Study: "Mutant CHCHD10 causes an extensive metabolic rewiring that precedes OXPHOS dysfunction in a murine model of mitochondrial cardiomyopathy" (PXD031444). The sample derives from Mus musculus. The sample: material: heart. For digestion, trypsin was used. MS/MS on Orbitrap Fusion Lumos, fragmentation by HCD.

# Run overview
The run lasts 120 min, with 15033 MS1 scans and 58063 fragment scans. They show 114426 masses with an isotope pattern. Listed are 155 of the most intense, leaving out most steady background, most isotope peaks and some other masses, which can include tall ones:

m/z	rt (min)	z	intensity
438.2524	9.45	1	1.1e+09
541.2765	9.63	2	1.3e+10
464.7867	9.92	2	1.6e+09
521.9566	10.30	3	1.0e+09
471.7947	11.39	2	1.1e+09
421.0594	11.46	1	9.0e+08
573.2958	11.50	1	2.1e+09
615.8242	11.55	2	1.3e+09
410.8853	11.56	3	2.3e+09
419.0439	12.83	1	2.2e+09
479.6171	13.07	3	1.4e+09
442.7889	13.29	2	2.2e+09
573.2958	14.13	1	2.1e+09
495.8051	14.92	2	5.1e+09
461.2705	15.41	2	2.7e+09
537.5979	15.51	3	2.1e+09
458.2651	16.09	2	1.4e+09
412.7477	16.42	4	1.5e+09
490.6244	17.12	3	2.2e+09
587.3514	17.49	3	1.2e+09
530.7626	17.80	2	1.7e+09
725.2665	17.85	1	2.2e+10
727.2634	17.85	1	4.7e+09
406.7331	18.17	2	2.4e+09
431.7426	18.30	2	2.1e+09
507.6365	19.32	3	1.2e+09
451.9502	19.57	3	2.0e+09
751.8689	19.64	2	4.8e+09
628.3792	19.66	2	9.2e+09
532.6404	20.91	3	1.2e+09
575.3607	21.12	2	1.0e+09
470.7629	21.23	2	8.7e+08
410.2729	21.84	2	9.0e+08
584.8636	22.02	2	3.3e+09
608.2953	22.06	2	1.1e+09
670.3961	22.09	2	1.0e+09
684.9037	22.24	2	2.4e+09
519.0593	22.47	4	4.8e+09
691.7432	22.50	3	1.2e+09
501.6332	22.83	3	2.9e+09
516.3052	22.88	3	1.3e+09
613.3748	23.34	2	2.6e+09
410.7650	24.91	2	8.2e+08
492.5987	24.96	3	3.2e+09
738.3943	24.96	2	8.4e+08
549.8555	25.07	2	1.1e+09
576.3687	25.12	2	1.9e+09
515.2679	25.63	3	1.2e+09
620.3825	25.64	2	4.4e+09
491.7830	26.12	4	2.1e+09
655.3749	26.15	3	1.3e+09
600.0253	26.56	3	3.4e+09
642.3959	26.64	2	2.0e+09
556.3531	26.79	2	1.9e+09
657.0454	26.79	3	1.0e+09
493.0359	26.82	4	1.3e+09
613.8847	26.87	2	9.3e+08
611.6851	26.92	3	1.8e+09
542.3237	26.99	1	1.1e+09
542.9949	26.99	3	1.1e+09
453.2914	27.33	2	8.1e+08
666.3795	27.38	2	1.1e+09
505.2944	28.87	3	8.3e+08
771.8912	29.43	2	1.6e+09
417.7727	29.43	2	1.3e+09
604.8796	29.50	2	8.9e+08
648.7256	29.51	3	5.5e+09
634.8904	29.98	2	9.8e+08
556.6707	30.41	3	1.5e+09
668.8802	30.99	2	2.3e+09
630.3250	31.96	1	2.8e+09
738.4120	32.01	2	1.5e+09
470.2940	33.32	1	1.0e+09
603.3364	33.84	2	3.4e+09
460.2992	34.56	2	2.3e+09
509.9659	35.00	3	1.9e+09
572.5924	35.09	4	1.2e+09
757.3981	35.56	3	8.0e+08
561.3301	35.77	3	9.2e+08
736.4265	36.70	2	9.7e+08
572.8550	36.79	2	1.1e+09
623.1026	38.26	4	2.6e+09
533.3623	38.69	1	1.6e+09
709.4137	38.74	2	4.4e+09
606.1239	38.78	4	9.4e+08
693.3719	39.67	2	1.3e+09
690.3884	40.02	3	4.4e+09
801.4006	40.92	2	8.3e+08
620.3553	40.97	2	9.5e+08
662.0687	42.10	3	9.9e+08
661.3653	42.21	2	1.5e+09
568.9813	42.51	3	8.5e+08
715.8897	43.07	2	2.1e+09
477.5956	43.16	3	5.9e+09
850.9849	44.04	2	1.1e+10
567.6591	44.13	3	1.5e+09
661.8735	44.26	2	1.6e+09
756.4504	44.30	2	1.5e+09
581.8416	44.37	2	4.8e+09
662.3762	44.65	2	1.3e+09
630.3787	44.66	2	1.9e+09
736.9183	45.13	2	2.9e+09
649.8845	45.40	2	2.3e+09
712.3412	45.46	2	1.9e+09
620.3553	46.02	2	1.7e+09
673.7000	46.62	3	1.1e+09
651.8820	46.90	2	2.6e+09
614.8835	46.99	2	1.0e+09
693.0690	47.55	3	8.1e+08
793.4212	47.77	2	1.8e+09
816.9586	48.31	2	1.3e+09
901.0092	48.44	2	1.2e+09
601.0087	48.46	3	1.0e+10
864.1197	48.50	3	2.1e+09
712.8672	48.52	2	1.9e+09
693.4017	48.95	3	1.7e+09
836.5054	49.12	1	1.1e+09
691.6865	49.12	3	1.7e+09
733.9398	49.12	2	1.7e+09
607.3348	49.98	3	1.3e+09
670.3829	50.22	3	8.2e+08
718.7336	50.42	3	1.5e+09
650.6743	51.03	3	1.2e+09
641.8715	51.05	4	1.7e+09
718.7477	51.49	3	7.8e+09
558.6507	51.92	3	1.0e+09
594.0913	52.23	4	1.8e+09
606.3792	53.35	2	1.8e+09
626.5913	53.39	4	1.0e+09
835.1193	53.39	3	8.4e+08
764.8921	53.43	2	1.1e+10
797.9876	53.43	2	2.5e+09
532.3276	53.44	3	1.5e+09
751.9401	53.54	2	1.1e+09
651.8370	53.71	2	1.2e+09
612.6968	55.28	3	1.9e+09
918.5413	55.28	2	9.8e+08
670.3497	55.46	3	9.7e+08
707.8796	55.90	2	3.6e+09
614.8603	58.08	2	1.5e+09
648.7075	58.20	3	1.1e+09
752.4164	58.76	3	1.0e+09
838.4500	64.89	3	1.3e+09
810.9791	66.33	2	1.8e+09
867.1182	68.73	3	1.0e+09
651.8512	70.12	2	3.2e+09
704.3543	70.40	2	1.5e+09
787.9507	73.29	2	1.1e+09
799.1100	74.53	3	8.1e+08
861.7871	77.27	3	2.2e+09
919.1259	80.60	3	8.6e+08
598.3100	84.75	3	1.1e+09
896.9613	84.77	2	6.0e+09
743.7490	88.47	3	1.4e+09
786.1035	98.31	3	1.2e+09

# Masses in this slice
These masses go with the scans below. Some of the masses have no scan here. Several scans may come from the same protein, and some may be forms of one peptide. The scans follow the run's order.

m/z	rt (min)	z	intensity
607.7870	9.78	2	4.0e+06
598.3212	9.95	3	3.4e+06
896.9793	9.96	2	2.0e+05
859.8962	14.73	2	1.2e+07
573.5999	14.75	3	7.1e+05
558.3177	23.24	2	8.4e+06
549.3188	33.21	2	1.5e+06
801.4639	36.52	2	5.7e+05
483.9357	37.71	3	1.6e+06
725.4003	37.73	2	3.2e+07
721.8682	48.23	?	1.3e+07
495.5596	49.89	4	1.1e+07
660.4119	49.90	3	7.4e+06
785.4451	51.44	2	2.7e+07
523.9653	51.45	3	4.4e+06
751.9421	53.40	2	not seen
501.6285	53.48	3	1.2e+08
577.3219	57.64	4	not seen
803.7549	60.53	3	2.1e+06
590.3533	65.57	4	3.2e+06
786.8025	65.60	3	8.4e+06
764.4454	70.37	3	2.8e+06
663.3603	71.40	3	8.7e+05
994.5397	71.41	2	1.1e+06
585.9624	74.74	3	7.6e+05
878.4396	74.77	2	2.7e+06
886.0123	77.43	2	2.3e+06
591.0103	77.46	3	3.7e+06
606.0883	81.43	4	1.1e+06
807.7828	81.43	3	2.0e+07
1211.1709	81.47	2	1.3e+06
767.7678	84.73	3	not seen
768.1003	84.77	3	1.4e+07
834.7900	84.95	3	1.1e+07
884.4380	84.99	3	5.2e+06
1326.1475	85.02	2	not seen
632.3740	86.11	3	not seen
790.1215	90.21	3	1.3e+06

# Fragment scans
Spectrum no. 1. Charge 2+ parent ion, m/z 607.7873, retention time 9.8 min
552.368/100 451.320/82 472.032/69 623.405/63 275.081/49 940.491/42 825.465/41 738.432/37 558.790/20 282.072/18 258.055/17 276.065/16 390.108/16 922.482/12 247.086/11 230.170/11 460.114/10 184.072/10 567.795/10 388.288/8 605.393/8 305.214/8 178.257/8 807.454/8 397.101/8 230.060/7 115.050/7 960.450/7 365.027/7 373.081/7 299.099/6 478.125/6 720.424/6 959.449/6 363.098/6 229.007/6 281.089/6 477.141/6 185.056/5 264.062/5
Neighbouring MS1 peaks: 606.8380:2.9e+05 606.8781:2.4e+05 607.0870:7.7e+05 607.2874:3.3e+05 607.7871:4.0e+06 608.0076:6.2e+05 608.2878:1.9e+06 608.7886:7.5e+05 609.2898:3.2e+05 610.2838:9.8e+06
Peptide call: NC(cam)DSDATK(tmtpro)
Assignment confidence: 99%
Runners-up: none
Peaks accounted for:
a2 247.086
b2-NH3 258.055
b2 275.081
C(cam)D internal 276.065
cleaved tag 305.214
C(cam)DS internal 363.098
b3-NH3 373.081
b3 390.108
y1 451.320
b4-NH3 460.114
b4 477.141
C(cam)DSD internal 478.125
y2 552.368
y3-H2O 605.393
y3 623.405
y4-H2O 720.424
y4 738.432
y5-H2O 807.454
y5 825.465
y6-H2O 922.482
y6 940.491

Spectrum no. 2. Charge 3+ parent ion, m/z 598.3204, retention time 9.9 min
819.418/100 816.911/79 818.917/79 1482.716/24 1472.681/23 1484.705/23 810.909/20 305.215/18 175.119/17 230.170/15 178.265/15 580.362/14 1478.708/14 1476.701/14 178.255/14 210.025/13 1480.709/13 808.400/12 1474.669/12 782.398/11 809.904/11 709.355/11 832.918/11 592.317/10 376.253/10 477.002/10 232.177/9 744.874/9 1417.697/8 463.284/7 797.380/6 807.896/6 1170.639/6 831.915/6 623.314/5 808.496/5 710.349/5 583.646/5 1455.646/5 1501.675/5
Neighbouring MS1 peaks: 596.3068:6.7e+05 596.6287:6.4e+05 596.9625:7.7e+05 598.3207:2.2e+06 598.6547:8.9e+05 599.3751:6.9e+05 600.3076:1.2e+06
Peptide call: (tmtpro)-ASC(cam)SSSTGGSK(tmtpro)R
Assignment confidence: 90%
Runners-up: none
Peaks accounted for:
y1 175.119
cleaved tag 305.215
b1 376.253
b2 463.284
prec-H2O+++ 592.317
b3 623.314
y11++ 709.355
b4 710.349
b5 797.380
y5 808.496
y9 1170.639
y11 1417.697

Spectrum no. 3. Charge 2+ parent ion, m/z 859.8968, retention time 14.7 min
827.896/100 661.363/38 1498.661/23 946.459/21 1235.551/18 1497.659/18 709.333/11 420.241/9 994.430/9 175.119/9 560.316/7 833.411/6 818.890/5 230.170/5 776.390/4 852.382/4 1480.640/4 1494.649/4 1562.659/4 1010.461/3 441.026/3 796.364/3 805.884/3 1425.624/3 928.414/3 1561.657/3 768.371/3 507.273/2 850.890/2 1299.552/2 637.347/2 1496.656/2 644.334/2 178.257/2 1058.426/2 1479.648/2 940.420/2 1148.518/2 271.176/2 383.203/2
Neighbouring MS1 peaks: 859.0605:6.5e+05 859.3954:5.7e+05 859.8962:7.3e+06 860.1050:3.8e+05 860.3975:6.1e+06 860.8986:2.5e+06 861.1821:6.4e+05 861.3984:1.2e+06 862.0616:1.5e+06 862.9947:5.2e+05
Peptide call: (tmtpro)-DSSDSM(ox)DTGAGSIR
Assignment confidence: 99%
Runners-up: none
Peaks accounted for:
y1 175.119
y2-NH3 271.176
b1 420.241
b2 507.273
y6 560.316
y7-NH3 644.334
y7 661.363
b4 709.333
a5 768.371
y8 776.390
b5 796.364
prec-CH4SO++ 827.896
prec-H2O++ 850.890
y10-CH4SO 946.459
b7-CH4SO 994.430
y10 1010.461
b7 1058.426
y12-CH4SO 1148.518
y13-CH4SO 1235.551
y13 1299.552

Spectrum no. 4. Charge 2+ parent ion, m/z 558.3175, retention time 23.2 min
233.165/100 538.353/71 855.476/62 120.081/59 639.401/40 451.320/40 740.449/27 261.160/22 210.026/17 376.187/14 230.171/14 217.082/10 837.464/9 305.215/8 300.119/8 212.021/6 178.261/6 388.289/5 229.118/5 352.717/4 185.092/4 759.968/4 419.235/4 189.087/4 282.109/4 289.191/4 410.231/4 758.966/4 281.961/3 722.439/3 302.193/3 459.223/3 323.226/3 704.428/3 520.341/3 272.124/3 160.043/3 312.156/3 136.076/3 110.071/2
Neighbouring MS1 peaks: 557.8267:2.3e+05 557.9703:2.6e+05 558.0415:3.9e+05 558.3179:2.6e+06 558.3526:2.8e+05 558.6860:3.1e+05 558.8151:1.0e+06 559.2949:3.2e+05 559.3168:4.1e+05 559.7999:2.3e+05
Peptide call: FIDTTSK(tmtpro)
Assignment confidence: 99%
Runners-up: none
Peaks accounted for:
immonium F 120.081
TS internal 189.087
DT internal 217.082
ID internal 229.118
a2 233.165
b2 261.160
cleaved tag 305.215
b3 376.187
y5-H2O++ 419.235
y1 451.320
b4-H2O 459.223
y2-H2O 520.341
y2 538.353
y3 639.401
y4-H2O 722.439
y4 740.449
y5-H2O 837.464
y5 855.476

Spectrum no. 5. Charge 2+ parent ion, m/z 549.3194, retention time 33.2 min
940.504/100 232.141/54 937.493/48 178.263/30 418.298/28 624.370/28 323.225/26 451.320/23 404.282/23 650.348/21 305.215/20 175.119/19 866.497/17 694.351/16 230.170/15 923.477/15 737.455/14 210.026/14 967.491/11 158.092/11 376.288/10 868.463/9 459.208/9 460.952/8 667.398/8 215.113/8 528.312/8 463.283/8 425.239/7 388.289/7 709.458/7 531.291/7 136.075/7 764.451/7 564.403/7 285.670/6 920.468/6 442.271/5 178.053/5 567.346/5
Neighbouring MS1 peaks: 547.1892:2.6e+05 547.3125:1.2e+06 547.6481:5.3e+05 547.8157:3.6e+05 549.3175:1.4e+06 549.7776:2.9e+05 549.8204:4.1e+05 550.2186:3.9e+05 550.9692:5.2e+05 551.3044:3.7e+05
Peptide call: (tmtpro)-VYGIEGR
Assignment confidence: 99%
Runners-up: none
Peaks accounted for:
immonium Y 136.075
y1-NH3 158.092
y1 175.119
y2-NH3 215.113
y2 232.141
cleaved tag 305.215
a1 376.288
b1 404.282
y5 531.291
b2 567.346
b3 624.370
y6 694.351
a4 709.458
b4 737.455
b5 866.497

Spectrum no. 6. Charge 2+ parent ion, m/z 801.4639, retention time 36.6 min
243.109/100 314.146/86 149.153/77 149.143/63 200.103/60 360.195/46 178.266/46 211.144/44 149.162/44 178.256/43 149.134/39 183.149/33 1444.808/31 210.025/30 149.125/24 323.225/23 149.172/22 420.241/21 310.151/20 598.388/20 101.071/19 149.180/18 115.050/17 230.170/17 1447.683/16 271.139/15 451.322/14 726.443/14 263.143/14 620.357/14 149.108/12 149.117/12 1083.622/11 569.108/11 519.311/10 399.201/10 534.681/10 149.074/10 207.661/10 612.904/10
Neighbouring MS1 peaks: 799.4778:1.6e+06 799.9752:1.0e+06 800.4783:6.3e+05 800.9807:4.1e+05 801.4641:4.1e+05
Peptide call: (tmtpro)-DVTQQQFK(tmtpro)
Assignment confidence: 90%
Runners-up: none
Peaks accounted for:
immonium Q 101.071
b1 420.241
y1 451.322
b2 519.311
y2 598.388
b3 620.357
y3 726.443
y6 1083.622

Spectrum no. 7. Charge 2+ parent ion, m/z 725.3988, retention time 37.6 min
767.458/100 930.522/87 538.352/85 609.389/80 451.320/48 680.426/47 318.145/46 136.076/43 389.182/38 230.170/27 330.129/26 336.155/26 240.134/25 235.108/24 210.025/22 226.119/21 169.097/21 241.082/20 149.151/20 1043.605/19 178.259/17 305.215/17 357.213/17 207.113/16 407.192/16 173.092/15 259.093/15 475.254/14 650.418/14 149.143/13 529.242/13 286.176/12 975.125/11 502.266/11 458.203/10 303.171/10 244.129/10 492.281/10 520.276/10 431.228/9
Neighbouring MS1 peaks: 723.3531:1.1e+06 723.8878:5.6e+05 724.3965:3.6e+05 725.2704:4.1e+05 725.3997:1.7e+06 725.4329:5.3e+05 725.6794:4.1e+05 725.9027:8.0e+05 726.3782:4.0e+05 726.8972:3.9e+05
Peptide call: YATALYSAASK(tmtpro)
Assignment confidence: 99%
Runners-up: none
Peaks accounted for:
immonium Y 136.076
AT internal 173.092
a2 207.113
ATA-H2O internal 226.119
b2 235.108
ATA internal 244.129
TAL internal 286.176
cleaved tag 305.215
b3-H2O 318.145
b3 336.155
ATAL internal 357.213
b4-H2O 389.182
b4 407.192
y1 451.320
a5 492.281
b5-H2O 502.266
b5 520.276
y2 538.352
y3 609.389
y4 680.426
y5 767.458
y6 930.522
y7 1043.605

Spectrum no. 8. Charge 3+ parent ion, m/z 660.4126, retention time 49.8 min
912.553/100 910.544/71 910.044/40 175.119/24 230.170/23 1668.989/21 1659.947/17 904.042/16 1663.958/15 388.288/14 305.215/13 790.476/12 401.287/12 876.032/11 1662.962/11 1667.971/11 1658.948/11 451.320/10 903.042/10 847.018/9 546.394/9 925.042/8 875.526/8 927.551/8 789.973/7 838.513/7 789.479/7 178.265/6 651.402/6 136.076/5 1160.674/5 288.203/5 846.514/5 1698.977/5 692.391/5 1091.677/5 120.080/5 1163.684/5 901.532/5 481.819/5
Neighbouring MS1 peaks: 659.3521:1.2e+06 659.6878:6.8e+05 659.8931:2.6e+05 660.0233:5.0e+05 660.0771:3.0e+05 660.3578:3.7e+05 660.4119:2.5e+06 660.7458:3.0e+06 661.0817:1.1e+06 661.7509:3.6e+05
Peptide call: K(tmtpro)LDQVEK(tmtpro)ELLR
Assignment confidence: 90%
Runners-up: (tmtpro)-KLDQVEK(tmtpro)ELLR [5%]
Fragments explained for the first candidate:
y1 175.119
y2 288.203
cleaved tag 305.215
y3 401.287
y5++ 481.819
b2 546.394
b4 789.479
b8++ 789.973
b8++ iso1 790.476
b9++ 846.514
b9++ iso1 847.018
y6 1091.677

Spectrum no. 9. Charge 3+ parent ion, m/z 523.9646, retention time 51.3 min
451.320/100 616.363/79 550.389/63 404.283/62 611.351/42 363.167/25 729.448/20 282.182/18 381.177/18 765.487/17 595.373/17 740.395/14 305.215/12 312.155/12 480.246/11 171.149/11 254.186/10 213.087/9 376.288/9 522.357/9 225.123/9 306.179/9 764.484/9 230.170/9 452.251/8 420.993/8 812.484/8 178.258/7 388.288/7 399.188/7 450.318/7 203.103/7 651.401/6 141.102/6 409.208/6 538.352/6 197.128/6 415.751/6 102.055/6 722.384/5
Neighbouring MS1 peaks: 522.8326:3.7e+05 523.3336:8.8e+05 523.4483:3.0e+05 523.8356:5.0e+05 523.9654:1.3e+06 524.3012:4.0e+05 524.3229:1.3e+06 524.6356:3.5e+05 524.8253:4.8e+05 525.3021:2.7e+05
Peptide call: (tmtpro)-VPDITEC(cam)K(tmtpro)
Assignment confidence: 99%
Runners-up: none
Peaks accounted for:
immonium E 102.055
PD internal 213.087
cleaved tag 305.215
y2++ 306.179
a1 376.288
b1 404.283
y1 451.320
y2 611.351
b3 616.363
y3-H2O 722.384
b4 729.448
y3 740.395
b5-H2O 812.484

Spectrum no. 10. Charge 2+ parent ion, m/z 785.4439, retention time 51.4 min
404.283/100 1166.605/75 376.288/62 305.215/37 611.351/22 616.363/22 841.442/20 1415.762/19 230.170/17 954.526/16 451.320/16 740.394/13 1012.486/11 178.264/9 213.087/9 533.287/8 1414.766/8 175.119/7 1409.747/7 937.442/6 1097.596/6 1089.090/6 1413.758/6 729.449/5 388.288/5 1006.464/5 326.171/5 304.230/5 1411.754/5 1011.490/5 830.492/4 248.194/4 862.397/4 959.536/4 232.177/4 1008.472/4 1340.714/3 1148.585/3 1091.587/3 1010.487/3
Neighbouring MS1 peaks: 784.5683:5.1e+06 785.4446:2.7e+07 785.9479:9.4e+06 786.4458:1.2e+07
The same neutral mass as scan 9, in a different charge state and at about the same time. Shared peaks include scan 9's b1, b3, b4, y1, y2 and y3.
Peptide call: (tmtpro)-VPDITEC(cam)K(tmtpro)
Assignment confidence: 99%
Runners-up: none
Peaks accounted for:
PD internal 213.087
cleaved tag 305.215
PDI internal 326.171
a1 376.288
b1 404.283
y1 451.320
y2 611.351
b3 616.363
b4 729.449
y3 740.394
b5 830.492
y4 841.442
y5 954.526
b6 959.536
y7-H2O 1148.585
y7 1166.605

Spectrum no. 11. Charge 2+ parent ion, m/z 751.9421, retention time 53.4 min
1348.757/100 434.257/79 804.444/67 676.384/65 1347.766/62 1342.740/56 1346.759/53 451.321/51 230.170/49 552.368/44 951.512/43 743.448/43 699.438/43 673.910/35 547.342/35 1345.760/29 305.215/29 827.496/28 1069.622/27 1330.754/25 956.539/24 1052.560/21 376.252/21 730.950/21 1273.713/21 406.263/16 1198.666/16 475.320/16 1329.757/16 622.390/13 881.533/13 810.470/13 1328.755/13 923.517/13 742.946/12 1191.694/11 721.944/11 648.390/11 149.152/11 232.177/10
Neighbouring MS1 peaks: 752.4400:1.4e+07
Peptide call: (tmtpro)-ELEQFTK(tmtpro)
Assignment confidence: 99%
Runners-up: none
Peaks accounted for:
cleaved tag 305.215
a1 406.263
b1 434.257
y1 451.321
b2 547.342
y2 552.368
a3 648.390
b3 676.384
y3 699.438
b4 804.444
y4-NH3 810.470
y4 827.496
a5 923.517
b5 951.512
y5 956.539
b6 1052.560
y6 1069.622

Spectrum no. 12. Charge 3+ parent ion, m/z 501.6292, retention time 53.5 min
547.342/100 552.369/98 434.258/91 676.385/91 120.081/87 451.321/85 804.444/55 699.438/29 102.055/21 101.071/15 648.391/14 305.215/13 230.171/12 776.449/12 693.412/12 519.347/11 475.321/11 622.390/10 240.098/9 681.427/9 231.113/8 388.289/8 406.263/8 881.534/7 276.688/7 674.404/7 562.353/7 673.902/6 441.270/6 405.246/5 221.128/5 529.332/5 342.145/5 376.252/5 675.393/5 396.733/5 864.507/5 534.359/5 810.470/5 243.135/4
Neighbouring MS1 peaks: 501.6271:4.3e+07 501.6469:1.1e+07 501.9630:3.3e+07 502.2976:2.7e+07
The same neutral mass as scan 11, in a different charge state and at about the same time. Shared peaks include that scan's b1, b2, b3, b4, y1, y2 and y3.
Peptide call: (tmtpro)-ELEQFTK(tmtpro)
Assignment confidence: 98%
Runners-up: none
Peaks accounted for:
immonium Q 101.071
immonium E 102.055
immonium F 120.081
LE internal 243.135
y2++ 276.688
cleaved tag 305.215
y4-H2O++ 405.246
a1 406.263
b1 434.258
y1 451.321
a2 519.347
b2-H2O 529.332
y2-H2O 534.359
b2 547.342
y2 552.369
a3 648.391
b3 676.385
y3-H2O 681.427
y3 699.438
a4 776.449
b4 804.444
y4-NH3 810.470

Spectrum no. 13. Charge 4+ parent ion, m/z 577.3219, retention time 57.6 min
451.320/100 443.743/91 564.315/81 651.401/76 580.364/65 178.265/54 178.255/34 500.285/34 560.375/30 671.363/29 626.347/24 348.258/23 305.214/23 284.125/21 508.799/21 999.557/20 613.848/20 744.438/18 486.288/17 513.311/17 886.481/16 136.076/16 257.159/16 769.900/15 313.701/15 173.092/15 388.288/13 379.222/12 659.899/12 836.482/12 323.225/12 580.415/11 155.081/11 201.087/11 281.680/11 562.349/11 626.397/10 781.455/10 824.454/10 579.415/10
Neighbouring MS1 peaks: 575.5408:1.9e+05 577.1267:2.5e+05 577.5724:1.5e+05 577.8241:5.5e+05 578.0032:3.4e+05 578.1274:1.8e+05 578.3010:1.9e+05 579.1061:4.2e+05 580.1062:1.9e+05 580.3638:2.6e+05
Peptide call: (tmtpro)-AHLMEIQVN(deam)GGTVAEK(tmtpro)
Assignment confidence: 98%
Runners-up: none
Peaks accounted for:
AE-CO internal 173.092
AE internal 201.087
b2++ 257.159
y2-H2O++ 281.680
cleaved tag 305.214
b3++ 313.701
a1 348.258
b4++ 379.222
b5++ 443.743
y1 451.320
b6++ 500.285
b2 513.311
y2-H2O 562.349
b7++ 564.315
y2 580.364
b8++ 613.848
b3 626.397
y3 651.401
b9++ 671.363
b12-H2O++ 769.900
b5 886.481
b6 999.557

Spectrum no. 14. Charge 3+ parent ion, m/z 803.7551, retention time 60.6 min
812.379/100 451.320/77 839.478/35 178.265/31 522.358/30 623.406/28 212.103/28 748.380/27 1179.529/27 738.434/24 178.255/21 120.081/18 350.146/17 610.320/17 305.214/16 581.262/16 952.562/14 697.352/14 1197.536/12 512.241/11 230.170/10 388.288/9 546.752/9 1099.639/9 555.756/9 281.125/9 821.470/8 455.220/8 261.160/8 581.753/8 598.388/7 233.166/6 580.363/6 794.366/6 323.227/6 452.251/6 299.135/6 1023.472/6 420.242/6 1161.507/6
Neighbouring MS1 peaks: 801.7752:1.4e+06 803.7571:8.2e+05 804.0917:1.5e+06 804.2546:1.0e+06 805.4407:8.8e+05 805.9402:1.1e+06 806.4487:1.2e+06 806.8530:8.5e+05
Peptide call: (tmtpro)-M(ox)SASDPNSSIFLTDTAK(tmtpro)
Assignment confidence: 99%
Runners-up: none
Peaks accounted for:
immonium F 120.081
PN internal 212.103
IF-CO internal 233.166
IF internal 261.160
PNS-H2O internal 281.125
PNS internal 299.135
cleaved tag 305.214
y5++ 420.242
y1 451.320
b1 452.251
y2 522.358
b3 610.320
y3 623.406
b4 697.352
y4 738.434
b5-CH4SO 748.380
b5-H2O 794.366
b5 812.379
y5-H2O 821.470
y5 839.478
y6 952.562
b7 1023.472
y7 1099.639
b9-H2O 1179.529
b9 1197.536

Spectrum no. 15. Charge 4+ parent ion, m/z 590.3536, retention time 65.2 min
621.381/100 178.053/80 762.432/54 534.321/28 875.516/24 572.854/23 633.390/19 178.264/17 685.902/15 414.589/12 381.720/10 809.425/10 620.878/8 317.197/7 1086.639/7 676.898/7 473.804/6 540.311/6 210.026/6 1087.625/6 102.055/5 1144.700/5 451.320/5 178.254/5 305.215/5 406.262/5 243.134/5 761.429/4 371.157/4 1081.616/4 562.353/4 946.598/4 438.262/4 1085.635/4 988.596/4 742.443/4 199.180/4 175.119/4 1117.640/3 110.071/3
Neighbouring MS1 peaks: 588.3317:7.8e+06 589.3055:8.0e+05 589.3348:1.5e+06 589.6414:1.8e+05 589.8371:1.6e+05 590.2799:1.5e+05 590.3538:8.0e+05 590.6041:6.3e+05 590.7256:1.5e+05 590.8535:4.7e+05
Peptide call: (tmtpro)-TQVELLEPPTPELK(tmtpro)R
Assignment confidence: 99%
Runners-up: none
Peaks accounted for:
immonium E 102.055
y1 175.119
EL internal 243.134
cleaved tag 305.215
b1 406.262
y8+++ 414.589
y5++ 473.804
b2 534.321
y7++ 572.854
y8++ 621.381
b3 633.390
y9-H2O++ 676.898
y9++ 685.902
y10++ 742.443
b4 762.432
b5 875.516
y5 946.598
b6 988.596
b7 1117.640
y7 1144.700

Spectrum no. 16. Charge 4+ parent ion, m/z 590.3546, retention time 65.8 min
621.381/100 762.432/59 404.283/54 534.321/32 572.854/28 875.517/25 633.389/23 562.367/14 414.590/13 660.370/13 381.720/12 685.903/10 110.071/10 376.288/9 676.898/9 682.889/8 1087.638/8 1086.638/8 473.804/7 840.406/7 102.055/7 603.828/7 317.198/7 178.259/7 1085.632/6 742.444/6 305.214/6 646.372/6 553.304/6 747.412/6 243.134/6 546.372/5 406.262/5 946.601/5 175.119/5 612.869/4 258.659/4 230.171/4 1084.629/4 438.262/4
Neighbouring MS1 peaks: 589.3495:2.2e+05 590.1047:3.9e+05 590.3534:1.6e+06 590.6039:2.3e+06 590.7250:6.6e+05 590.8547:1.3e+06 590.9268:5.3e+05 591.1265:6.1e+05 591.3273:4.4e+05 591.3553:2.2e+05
The same precursor as scan 15. Recurring here: that scan's y1, y5, y5++, y7++, y8++, y8+++, y9++ and y10++.
Peptide call: (tmtpro)-TQVELLEPPTPELK(tmtpro)R
Assignment confidence: 99%
Runners-up: none
Peaks accounted for:
immonium E 102.055
y1 175.119
EL internal 243.134
cleaved tag 305.214
b1 406.262
y8+++ 414.590
y5++ 473.804
b2 534.321
y7++ 572.854
y8-NH3++ 612.869
y8++ 621.381
b3 633.389
y9-H2O++ 676.898
y9++ 685.903
y10++ 742.444
b4 762.432
b5 875.517
y5 946.601

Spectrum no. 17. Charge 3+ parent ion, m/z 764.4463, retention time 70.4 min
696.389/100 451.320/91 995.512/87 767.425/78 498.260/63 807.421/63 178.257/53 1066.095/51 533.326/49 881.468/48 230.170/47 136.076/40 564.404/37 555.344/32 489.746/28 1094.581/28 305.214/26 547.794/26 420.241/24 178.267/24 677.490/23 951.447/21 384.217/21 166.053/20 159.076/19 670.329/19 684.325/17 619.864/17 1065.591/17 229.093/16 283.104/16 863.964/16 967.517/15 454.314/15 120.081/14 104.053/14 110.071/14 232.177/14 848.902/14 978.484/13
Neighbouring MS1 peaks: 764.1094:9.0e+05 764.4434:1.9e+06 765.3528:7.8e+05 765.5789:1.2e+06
Peptide call: (tmtpro)-GK(tmtpro)ISDEMEDIIK(tmtpro) isolated at M+1
Assignment confidence: 99%
Runners-up: none
Peaks accounted for:
immonium M 104.053
cleaved tag 305.214
y1 451.320
b3++ 454.314
b5++ 555.344
y2 564.404
b6++ 619.864
y3 677.490
b9++ 807.421
b10++ 863.964

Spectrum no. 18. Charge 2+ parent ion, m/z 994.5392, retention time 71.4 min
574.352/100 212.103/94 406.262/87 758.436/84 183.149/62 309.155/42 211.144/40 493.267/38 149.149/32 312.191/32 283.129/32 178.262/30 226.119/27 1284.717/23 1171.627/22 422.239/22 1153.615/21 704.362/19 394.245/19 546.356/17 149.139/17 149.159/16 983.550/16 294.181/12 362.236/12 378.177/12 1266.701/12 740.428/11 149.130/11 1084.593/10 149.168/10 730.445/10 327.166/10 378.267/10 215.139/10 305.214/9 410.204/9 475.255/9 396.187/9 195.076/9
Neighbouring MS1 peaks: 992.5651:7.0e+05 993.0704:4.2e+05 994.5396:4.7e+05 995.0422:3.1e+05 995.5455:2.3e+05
Peptide call: (tmtpro)-TPAPSPQTSLPNPITY
Assignment confidence: 99%
Runners-up: none
Peaks accounted for:
LP-CO internal 183.149
LP internal 211.144
PN internal 212.103
IT internal 215.139
PQ internal 226.119
y2 283.129
PIT-H2O internal 294.181
cleaved tag 305.214
PNP internal 309.155
PIT internal 312.191
PQT internal 327.166
a1 378.267
b1 406.262
PSPQ internal 410.204
LPNP internal 422.239
y4-H2O 475.255
y4 493.267
a3 546.356
b3 574.352
y6 704.362
a5 730.445
b5-H2O 740.428
b5 758.436
b7 983.550
b8 1084.593
b9-H2O 1153.615
b9 1171.627
b10-H2O 1266.701
b10 1284.717

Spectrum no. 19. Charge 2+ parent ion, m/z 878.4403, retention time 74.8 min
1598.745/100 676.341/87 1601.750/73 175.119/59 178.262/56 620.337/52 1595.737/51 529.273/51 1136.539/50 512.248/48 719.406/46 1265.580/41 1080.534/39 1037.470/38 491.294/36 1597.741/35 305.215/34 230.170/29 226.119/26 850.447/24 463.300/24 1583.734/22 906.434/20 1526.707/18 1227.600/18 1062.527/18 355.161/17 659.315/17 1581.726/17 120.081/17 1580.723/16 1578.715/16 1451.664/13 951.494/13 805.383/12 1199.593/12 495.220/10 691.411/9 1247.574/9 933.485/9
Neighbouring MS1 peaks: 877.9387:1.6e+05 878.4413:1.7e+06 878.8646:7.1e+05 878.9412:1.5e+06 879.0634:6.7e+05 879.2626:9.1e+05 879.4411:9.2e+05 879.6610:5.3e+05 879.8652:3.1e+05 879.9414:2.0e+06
Peptide call: (tmtpro)-WEVMTEFPQER
Assignment confidence: 99%
Runners-up: none
Peaks accounted for:
immonium F 120.081
y1 175.119
PQ internal 226.119
cleaved tag 305.215
PQE internal 355.161
a1 463.300
b1 491.294
y4-NH3 512.248
y4 529.273
b2 620.337
y5-NH3 659.315
y5 676.341
a3 691.411
b3 719.406
y6 805.383
b4 850.447
y7 906.434
b5-H2O 933.485
b5 951.494
y8 1037.470
b6-H2O 1062.527
b6 1080.534
y9 1136.539
b7 1227.600
y10-H2O 1247.574
y10 1265.580

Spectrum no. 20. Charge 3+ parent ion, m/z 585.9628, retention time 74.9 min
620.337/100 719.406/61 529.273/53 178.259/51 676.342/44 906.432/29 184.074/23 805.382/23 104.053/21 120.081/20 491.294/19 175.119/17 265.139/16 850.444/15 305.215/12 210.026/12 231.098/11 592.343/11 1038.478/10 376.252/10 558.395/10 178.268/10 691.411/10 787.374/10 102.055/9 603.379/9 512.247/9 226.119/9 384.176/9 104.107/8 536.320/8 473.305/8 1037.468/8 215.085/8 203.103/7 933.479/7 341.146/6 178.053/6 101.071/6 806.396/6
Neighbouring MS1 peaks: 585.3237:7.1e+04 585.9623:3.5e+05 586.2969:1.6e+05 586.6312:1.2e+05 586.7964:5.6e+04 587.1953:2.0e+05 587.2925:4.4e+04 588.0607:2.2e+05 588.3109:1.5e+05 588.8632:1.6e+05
The same neutral mass as scan 19, in a different charge state and at about the same time. Recurring here: scan 19's b3, b4, y1, y4, y5, y6, y7 and y8.
Peptide call: (tmtpro)-WEVMTEFPQER
Assignment confidence: 99%
Runners-up: none
Peaks accounted for:
immonium Q 101.071
immonium E 102.055
immonium M 104.053
immonium F 120.081
y1 175.119
TE-CO internal 203.103
PQ internal 226.119
TE internal 231.098
y4++ 265.139
cleaved tag 305.215
b1 491.294
y4-NH3 512.247
y4 529.273
a2 592.343
b2 620.337
y5 676.342
a3 691.411
b3 719.406
y6-H2O 787.374
y6 805.382
b4 850.444
y7 906.432
b5-H2O 933.479
y8 1037.468

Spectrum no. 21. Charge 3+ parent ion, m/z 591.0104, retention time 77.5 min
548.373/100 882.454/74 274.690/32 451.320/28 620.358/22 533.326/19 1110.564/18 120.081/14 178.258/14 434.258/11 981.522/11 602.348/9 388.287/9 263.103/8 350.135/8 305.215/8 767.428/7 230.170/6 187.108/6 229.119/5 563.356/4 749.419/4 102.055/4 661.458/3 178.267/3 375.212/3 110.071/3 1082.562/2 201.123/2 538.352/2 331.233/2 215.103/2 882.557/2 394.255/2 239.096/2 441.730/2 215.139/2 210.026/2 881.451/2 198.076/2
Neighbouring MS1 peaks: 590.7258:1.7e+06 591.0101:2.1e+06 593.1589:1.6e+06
Peptide call: (tmtpro)-EVSFDVELPK(tmtpro)
Assignment confidence: 99%
Runners-up: none
Peaks accounted for:
immonium E 102.055
immonium F 120.081
VS internal 187.108
VE-CO internal 201.123
DV internal 215.103
VE internal 229.119
FD internal 263.103
y2++ 274.690
cleaved tag 305.215
y3++ 331.233
SFD internal 350.135
b1 434.258
y1 451.320
b2 533.326
y2 548.373
b3-H2O 602.348
b3 620.358
y3 661.458
b4-H2O 749.419
b4 767.428
b5 882.454
b6 981.522
b7 1110.564

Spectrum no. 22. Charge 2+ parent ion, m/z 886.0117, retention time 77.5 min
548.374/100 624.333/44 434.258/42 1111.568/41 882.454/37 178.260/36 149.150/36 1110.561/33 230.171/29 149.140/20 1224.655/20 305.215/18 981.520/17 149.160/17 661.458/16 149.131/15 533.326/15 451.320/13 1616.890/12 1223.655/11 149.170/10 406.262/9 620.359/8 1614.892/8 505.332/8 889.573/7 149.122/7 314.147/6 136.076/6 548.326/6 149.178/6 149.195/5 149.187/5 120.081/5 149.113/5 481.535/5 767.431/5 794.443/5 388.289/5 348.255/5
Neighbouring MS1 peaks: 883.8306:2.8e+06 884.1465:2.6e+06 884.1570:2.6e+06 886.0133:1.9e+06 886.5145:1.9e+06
Same neutral mass as scan 21, at another charge and at about the same time. The peaks in common include scan 21's b3, b4, b5, b6, b7, y1, y2 and y3.
Peptide call: (tmtpro)-EVSFDVELPK(tmtpro)
Assignment confidence: 99%
Runners-up: none
Peaks accounted for:
immonium F 120.081
cleaved tag 305.215
a1 406.262
b1 434.258
y1 451.320
a2 505.332
b2 533.326
y2 548.374
b3 620.359
y3 661.458
b4 767.431
b5 882.454
y5 889.573
b6 981.520
b7 1110.561
b7 iso1 1111.568
b8 1223.655

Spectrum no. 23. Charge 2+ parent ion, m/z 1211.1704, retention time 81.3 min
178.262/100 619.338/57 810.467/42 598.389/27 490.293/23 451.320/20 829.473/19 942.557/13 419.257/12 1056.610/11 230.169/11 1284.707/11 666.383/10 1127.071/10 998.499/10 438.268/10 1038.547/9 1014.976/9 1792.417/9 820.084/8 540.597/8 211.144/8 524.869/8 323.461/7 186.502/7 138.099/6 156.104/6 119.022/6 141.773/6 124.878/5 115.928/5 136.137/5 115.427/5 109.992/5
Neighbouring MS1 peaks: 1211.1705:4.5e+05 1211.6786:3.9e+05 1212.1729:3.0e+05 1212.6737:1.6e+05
Peptide call: (tmtpro)-NAEPLINLDVNNPDFK(tmtpro)
Assignment confidence: 99%
Runners-up: none
Peaks accounted for:
PL internal 211.144
b1 419.257
PLIN internal 438.268
y1 451.320
b2 490.293
y2 598.389
b3 619.338
PLINLD internal 666.383
y4 810.467
b5 829.473
b6 942.557
y6 1038.547
b7 1056.610
b9 1284.707

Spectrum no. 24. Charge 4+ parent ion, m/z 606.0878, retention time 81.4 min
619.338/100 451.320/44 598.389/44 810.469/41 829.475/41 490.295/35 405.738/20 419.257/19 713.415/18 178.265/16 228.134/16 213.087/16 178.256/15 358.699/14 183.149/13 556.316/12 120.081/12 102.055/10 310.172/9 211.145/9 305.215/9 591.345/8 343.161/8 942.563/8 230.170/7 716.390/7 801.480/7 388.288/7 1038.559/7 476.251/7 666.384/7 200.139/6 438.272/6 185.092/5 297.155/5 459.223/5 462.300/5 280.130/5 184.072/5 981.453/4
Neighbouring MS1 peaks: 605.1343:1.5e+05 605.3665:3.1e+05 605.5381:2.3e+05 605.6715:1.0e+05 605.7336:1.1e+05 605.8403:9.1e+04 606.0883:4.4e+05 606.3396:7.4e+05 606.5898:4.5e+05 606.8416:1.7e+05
The same neutral mass as scan 23, at another charge and at about the same time. Shared peaks include scan 23's b2, b3, b5, b6, y1, y2, y4 and y6.
Peptide call: (tmtpro)-NAEPLINLDVNNPDFK(tmtpro)
Assignment confidence: 99%
Runners-up: none
Peaks accounted for:
immonium E 102.055
immonium F 120.081
PL-CO internal 183.149
PD-CO internal 185.092
IN-CO internal 200.139
PL internal 211.145
PD internal 213.087
IN internal 228.134
cleaved tag 305.215
NLD internal 343.161
y4++ 405.738
b1 419.257
PLIN internal 438.272
y1 451.320
a2 462.300
b2 490.295
a3 591.345
y2 598.389
b3 619.338
PLINLD internal 666.384
y3 713.415
b4 716.390
a5 801.480
y4 810.469
b5 829.475
b6 942.563
y6 1038.559

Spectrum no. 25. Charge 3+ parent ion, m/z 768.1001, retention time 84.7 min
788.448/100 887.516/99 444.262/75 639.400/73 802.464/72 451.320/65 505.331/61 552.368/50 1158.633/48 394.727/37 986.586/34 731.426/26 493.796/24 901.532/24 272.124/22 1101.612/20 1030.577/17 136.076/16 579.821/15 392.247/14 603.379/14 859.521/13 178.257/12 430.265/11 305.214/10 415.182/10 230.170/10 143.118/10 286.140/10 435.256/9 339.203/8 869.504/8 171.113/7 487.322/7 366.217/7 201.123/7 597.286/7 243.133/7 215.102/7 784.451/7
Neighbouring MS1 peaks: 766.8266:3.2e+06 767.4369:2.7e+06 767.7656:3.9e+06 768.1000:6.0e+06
Peptide call: (tmtpro)-SLPEGVVDGIEVYSTK(tmtpro) isolated at M+1
Assignment confidence: 99%
Runners-up: none
Peaks accounted for:
immonium Y 136.076
GI-CO internal 143.118
GI internal 171.113
VD internal 215.102
IE internal 243.133
VDG internal 272.124
EGV internal 286.140
cleaved tag 305.214
b1 392.247
DGIE internal 415.182
y1 451.320
b2-H2O 487.322
b2 505.331
y2 552.368
PEGVVD internal 597.286
y3 639.400
b4 731.426
y4-H2O 784.451
b5 788.448
y4 802.464
a6 859.521
b6-H2O 869.504
b6 887.516
y5 901.532
b7 986.586
y6 1030.577
b8 1101.612
b9 1158.633

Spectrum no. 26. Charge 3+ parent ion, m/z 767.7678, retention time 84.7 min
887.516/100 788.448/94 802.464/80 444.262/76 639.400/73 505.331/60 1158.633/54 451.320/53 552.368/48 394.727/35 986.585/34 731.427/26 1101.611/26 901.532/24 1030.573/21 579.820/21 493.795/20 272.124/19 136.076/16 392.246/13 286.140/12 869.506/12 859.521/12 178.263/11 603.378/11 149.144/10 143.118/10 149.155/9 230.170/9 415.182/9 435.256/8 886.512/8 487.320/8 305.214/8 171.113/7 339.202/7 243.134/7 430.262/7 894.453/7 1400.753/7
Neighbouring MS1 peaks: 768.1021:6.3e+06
Peptide call: (tmtpro)-SLPEGVVDGIEVYSTK(tmtpro)
Assignment confidence: 99%
Runners-up: none
Peaks accounted for:
immonium Y 136.076
GI-CO internal 143.118
GI internal 171.113
IE internal 243.134
VDG internal 272.124
EGV internal 286.140
cleaved tag 305.214
b1 392.246
DGIE internal 415.182
y1 451.320
b2-H2O 487.320
b2 505.331
y2 552.368
y3 639.400
b4 731.427
b5 788.448
y4 802.464
a6 859.521
b6-H2O 869.506
b6 887.516
y5 901.532
b7 986.585
y6 1030.573
b8 1101.611
b9 1158.633
b11 1400.753

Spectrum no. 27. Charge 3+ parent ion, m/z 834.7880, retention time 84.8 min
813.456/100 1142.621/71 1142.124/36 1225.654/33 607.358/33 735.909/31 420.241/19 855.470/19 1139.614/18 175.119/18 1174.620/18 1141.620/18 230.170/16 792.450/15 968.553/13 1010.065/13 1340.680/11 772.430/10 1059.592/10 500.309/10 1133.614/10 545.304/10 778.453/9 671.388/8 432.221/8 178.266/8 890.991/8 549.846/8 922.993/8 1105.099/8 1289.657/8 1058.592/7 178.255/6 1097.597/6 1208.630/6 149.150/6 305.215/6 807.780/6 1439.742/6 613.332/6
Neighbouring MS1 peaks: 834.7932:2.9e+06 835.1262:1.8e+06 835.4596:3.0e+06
Peptide call: (tmtpro)-DFK(tmtpro)VDQEIM(ox)NIIQER
Assignment confidence: 99%
Runners-up: none
Peaks accounted for:
y1 175.119
cleaved tag 305.215
b1 420.241
y3 432.221
b3++ 500.309
y4 545.304
b4++ 549.846
b5++ 607.358
b6++ 671.388
b7++ 735.909
y6 772.430
b8++ 792.450
prec-CH4SO+++ 813.456
y7-CH4SO 855.470
b10++ 922.993
y8-CH4SO 968.553
y9-CH4SO 1097.597
y10-CH4SO 1225.654
y10 1289.657
y11-CH4SO 1340.680
y12-CH4SO 1439.742

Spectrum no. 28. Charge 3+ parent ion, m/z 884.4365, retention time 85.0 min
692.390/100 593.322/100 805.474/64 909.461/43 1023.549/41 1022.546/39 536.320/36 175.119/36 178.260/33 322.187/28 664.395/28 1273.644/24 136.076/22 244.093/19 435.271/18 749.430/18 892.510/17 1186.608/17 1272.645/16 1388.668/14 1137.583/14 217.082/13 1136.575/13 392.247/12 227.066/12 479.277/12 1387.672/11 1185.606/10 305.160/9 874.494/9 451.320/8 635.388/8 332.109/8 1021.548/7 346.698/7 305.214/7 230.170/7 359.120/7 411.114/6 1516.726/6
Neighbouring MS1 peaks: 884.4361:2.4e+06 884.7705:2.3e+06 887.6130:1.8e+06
Peptide call: (tmtpro)-SSNVLSEDQDSYLC(cam)NVTLFR
Assignment confidence: 99%
Runners-up: none
Peaks accounted for:
immonium Y 136.076
y1 175.119
SE internal 217.082
DQ internal 244.093
y2-NH3 305.160
cleaved tag 305.214
y2 322.187
SED internal 332.109
DQD internal 359.120
b1 392.247
y3 435.271
b2 479.277
y4 536.320
b3 593.322
y5 635.388
a4 664.395
b4 692.390
y6 749.430
b5 805.474
b6-H2O 874.494
b6 892.510
y7 909.461
b7 1021.548
y8 1022.546
y8 iso1 1023.549
b8 1136.575
b8 iso1 1137.583
y9 1185.606
y10 1272.645
y10 iso1 1273.644
y11 1387.672
y11 iso1 1388.668

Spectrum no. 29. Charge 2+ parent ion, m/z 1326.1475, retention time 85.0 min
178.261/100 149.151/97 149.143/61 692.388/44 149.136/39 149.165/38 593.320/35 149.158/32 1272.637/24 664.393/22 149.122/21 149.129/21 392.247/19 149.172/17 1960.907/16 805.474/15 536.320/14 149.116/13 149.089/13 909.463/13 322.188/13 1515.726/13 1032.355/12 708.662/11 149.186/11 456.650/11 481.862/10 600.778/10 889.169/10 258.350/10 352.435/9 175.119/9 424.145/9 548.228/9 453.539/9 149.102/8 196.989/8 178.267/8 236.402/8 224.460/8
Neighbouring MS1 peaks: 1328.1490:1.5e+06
Same neutral mass as scan 28, at another charge and at about the same time. Recurring here: that scan's b3, b4, b5, y1, y2, y4, y7 and y10.
Peptide call: (tmtpro)-SSNVLSEDQDSYLC(cam)NVTLFR
Assignment confidence: 99%
Runners-up: none
Peaks accounted for:
y1 175.119
y2 322.188
b1 392.247
y4 536.320
b3 593.320
a4 664.393
b4 692.388
b5 805.474
y7 909.463
y10 1272.637
y12 1515.726

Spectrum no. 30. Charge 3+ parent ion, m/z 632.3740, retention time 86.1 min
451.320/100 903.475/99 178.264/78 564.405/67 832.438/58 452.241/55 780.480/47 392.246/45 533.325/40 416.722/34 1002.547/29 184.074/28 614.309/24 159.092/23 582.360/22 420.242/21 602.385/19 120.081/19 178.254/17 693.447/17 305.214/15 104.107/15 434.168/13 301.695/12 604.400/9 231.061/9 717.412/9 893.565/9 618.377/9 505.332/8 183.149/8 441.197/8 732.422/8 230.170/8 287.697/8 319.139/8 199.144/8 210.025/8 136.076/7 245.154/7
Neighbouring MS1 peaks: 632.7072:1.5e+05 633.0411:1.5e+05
Peptide call: (tmtpro)-SPLDDAVLSELK(tmtpro)
Assignment confidence: 99%
Runners-up: none
Peaks accounted for:
DD internal 231.061
cleaved tag 305.214
b1 392.246
PLDD internal 441.197
y1 451.320
y2 564.405
b3 602.385
y3 693.447
b4 717.412
y4 780.480
b5 832.438
y5 893.565
b6 903.475
b7 1002.547

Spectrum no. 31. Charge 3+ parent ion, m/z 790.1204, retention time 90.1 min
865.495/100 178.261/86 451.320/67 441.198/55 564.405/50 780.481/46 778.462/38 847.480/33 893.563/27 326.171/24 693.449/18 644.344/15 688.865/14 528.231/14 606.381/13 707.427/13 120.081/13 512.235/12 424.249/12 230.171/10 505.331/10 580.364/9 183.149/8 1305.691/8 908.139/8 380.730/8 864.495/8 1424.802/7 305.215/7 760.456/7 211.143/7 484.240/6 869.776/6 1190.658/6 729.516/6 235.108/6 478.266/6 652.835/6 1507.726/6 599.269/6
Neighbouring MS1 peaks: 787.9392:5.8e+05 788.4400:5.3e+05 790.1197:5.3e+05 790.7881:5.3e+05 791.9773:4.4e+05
Relative to scan 30, this peptide measures about 473.24 Da heavier. The peaks in common include that scan's y1, y2, y3, y4 and y5. Shifted by that mass: scan 30's b1 to 865.495 (b6 here), b4 to 1190.658 (b9 here), b5 to 1305.691 (b10 here).
Peptide call: (tmtpro)-TVTTASPLDDAVLSELK(tmtpro)
Assignment confidence: 99%
Runners-up: none
Peaks accounted for:
PL-CO internal 183.149
PL internal 211.143
cleaved tag 305.215
PLD internal 326.171
PLDD internal 441.198
y1 451.320
b2 505.331
PLDDA internal 512.235
y2 564.405
b3 606.381
y3 693.449
b4 707.427
b5-H2O 760.456
b5 778.462
y4 780.481
b6-H2O 847.480
b6 865.495
y5 893.563
b9 1190.658
b10 1305.691

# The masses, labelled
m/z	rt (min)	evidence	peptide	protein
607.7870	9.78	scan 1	NC(cam)DSDATK(tmtpro)	Wars1
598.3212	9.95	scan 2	(tmtpro)-ASC(cam)SSSTGGSK(tmtpro)R	Gys1
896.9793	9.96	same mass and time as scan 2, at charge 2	(tmtpro)-ASC(cam)SSSTGGSK(tmtpro)R	Gys1
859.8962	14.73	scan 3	(tmtpro)-DSSDSM(ox)DTGAGSIR	Atp5if1
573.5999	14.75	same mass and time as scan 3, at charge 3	(tmtpro)-DSSDSM(ox)DTGAGSIR	Atp5if1
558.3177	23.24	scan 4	FIDTTSK(tmtpro)	Rpl3 (or a close relative)
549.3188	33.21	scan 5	(tmtpro)-VYGIEGR	Atp5po
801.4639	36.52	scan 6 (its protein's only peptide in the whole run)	(tmtpro)-DVTQQQFK(tmtpro)	Psme4 (rests on one peptide)
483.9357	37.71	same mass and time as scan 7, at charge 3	YATALYSAASK(tmtpro)	Atp5po
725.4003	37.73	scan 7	YATALYSAASK(tmtpro)	Atp5po
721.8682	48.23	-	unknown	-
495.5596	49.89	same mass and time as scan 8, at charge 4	K(tmtpro)LDQVEK(tmtpro)ELLR (site uncertain)	Atp5po
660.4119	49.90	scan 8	K(tmtpro)LDQVEK(tmtpro)ELLR (site uncertain)	Atp5po
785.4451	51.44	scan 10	(tmtpro)-VPDITEC(cam)K(tmtpro)	Ndufb10
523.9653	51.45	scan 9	(tmtpro)-VPDITEC(cam)K(tmtpro)	Ndufb10
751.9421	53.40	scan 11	(tmtpro)-ELEQFTK(tmtpro)	Ndufb10
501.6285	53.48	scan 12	(tmtpro)-ELEQFTK(tmtpro)	Ndufb10
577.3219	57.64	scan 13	(tmtpro)-AHLMEIQVN(deam)GGTVAEK(tmtpro)	Rpl3
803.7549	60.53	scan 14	(tmtpro)-M(ox)SASDPNSSIFLTDTAK(tmtpro)	Wars1
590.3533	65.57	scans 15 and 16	(tmtpro)-TQVELLEPPTPELK(tmtpro)R	Gys1
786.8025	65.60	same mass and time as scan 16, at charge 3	(tmtpro)-TQVELLEPPTPELK(tmtpro)R	Gys1
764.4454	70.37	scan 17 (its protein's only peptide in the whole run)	(tmtpro)-GK(tmtpro)ISDEMEDIIK(tmtpro) isolated at M+1	Ggct (rests on one peptide)
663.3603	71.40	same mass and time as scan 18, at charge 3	(tmtpro)-TPAPSPQTSLPNPITY	Ndufb10
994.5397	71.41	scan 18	(tmtpro)-TPAPSPQTSLPNPITY	Ndufb10
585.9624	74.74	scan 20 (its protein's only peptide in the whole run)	(tmtpro)-WEVMTEFPQER	Klhl41 (rests on one peptide)
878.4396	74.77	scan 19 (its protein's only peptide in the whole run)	(tmtpro)-WEVMTEFPQER	Klhl41 (rests on one peptide)
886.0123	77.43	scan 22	(tmtpro)-EVSFDVELPK(tmtpro)	Itih3
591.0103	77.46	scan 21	(tmtpro)-EVSFDVELPK(tmtpro)	Itih3
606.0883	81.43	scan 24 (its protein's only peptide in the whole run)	(tmtpro)-NAEPLINLDVNNPDFK(tmtpro)	RTRAF (rests on one peptide)
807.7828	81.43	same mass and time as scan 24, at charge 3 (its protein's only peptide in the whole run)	(tmtpro)-NAEPLINLDVNNPDFK(tmtpro)	RTRAF (rests on one peptide)
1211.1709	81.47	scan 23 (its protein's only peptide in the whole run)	(tmtpro)-NAEPLINLDVNNPDFK(tmtpro)	RTRAF (rests on one peptide)
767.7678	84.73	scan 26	(tmtpro)-SLPEGVVDGIEVYSTK(tmtpro)	Itih3
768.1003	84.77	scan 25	(tmtpro)-SLPEGVVDGIEVYSTK(tmtpro) isolated at M+1	Itih3
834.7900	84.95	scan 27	(tmtpro)-DFK(tmtpro)VDQEIM(ox)NIIQER	Ndufb10
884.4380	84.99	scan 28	(tmtpro)-SSNVLSEDQDSYLC(cam)NVTLFR	Atp6v1c1
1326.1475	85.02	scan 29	(tmtpro)-SSNVLSEDQDSYLC(cam)NVTLFR	Atp6v1c1
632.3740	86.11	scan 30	(tmtpro)-SPLDDAVLSELK(tmtpro)	Atp5po
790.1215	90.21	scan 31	(tmtpro)-TVTTASPLDDAVLSELK(tmtpro)	Atp5po

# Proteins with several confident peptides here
- Scans 1 and 14: 2 peptides of Tryptophan--tRNA ligase, cytoplasmic (Wars1, P32921). These scans cover residues 76-83 and 354-370 of its 481 residues.
- Scans 2, 15 and 16: 2 peptides of Glycogen [starch] synthase, muscle (Gys1, Q9Z1E4). These scans cover residues 75-89 and 697-708 of its 738 residues.
- Scans 4 and 13: 2 peptides of Large ribosomal subunit protein uL3 (Rpl3, P27659). These scans cover residues 178-193 and 367-373 of its 403 residues. 1 of the peptides could also come from a close relative.
- Scans 5, 7, 8, 30 and 31: 5 peptides of ATP synthase peripheral stalk subunit OSCP, mitochondrial (Atp5po, Q9DB20). These scans cover residues 34-51, 54-64 and 142-158 of its 213 residues.
- Scans 9, 10, 11, 12, 18 and 27: 4 peptides of NADH dehydrogenase [ubiquinone] 1 beta subcomplex subunit 10 (Ndufb10, Q9DCS9). These scans cover residues 17-32, 71-78, 95-109 and 128-134 of its 176 residues.
- Scans 21, 22, 25 and 26: 2 peptides of Inter-alpha-trypsin inhibitor heavy chain H3 (Itih3, Q61704). These scans cover residues 34-49 and 76-85 of its 889 residues.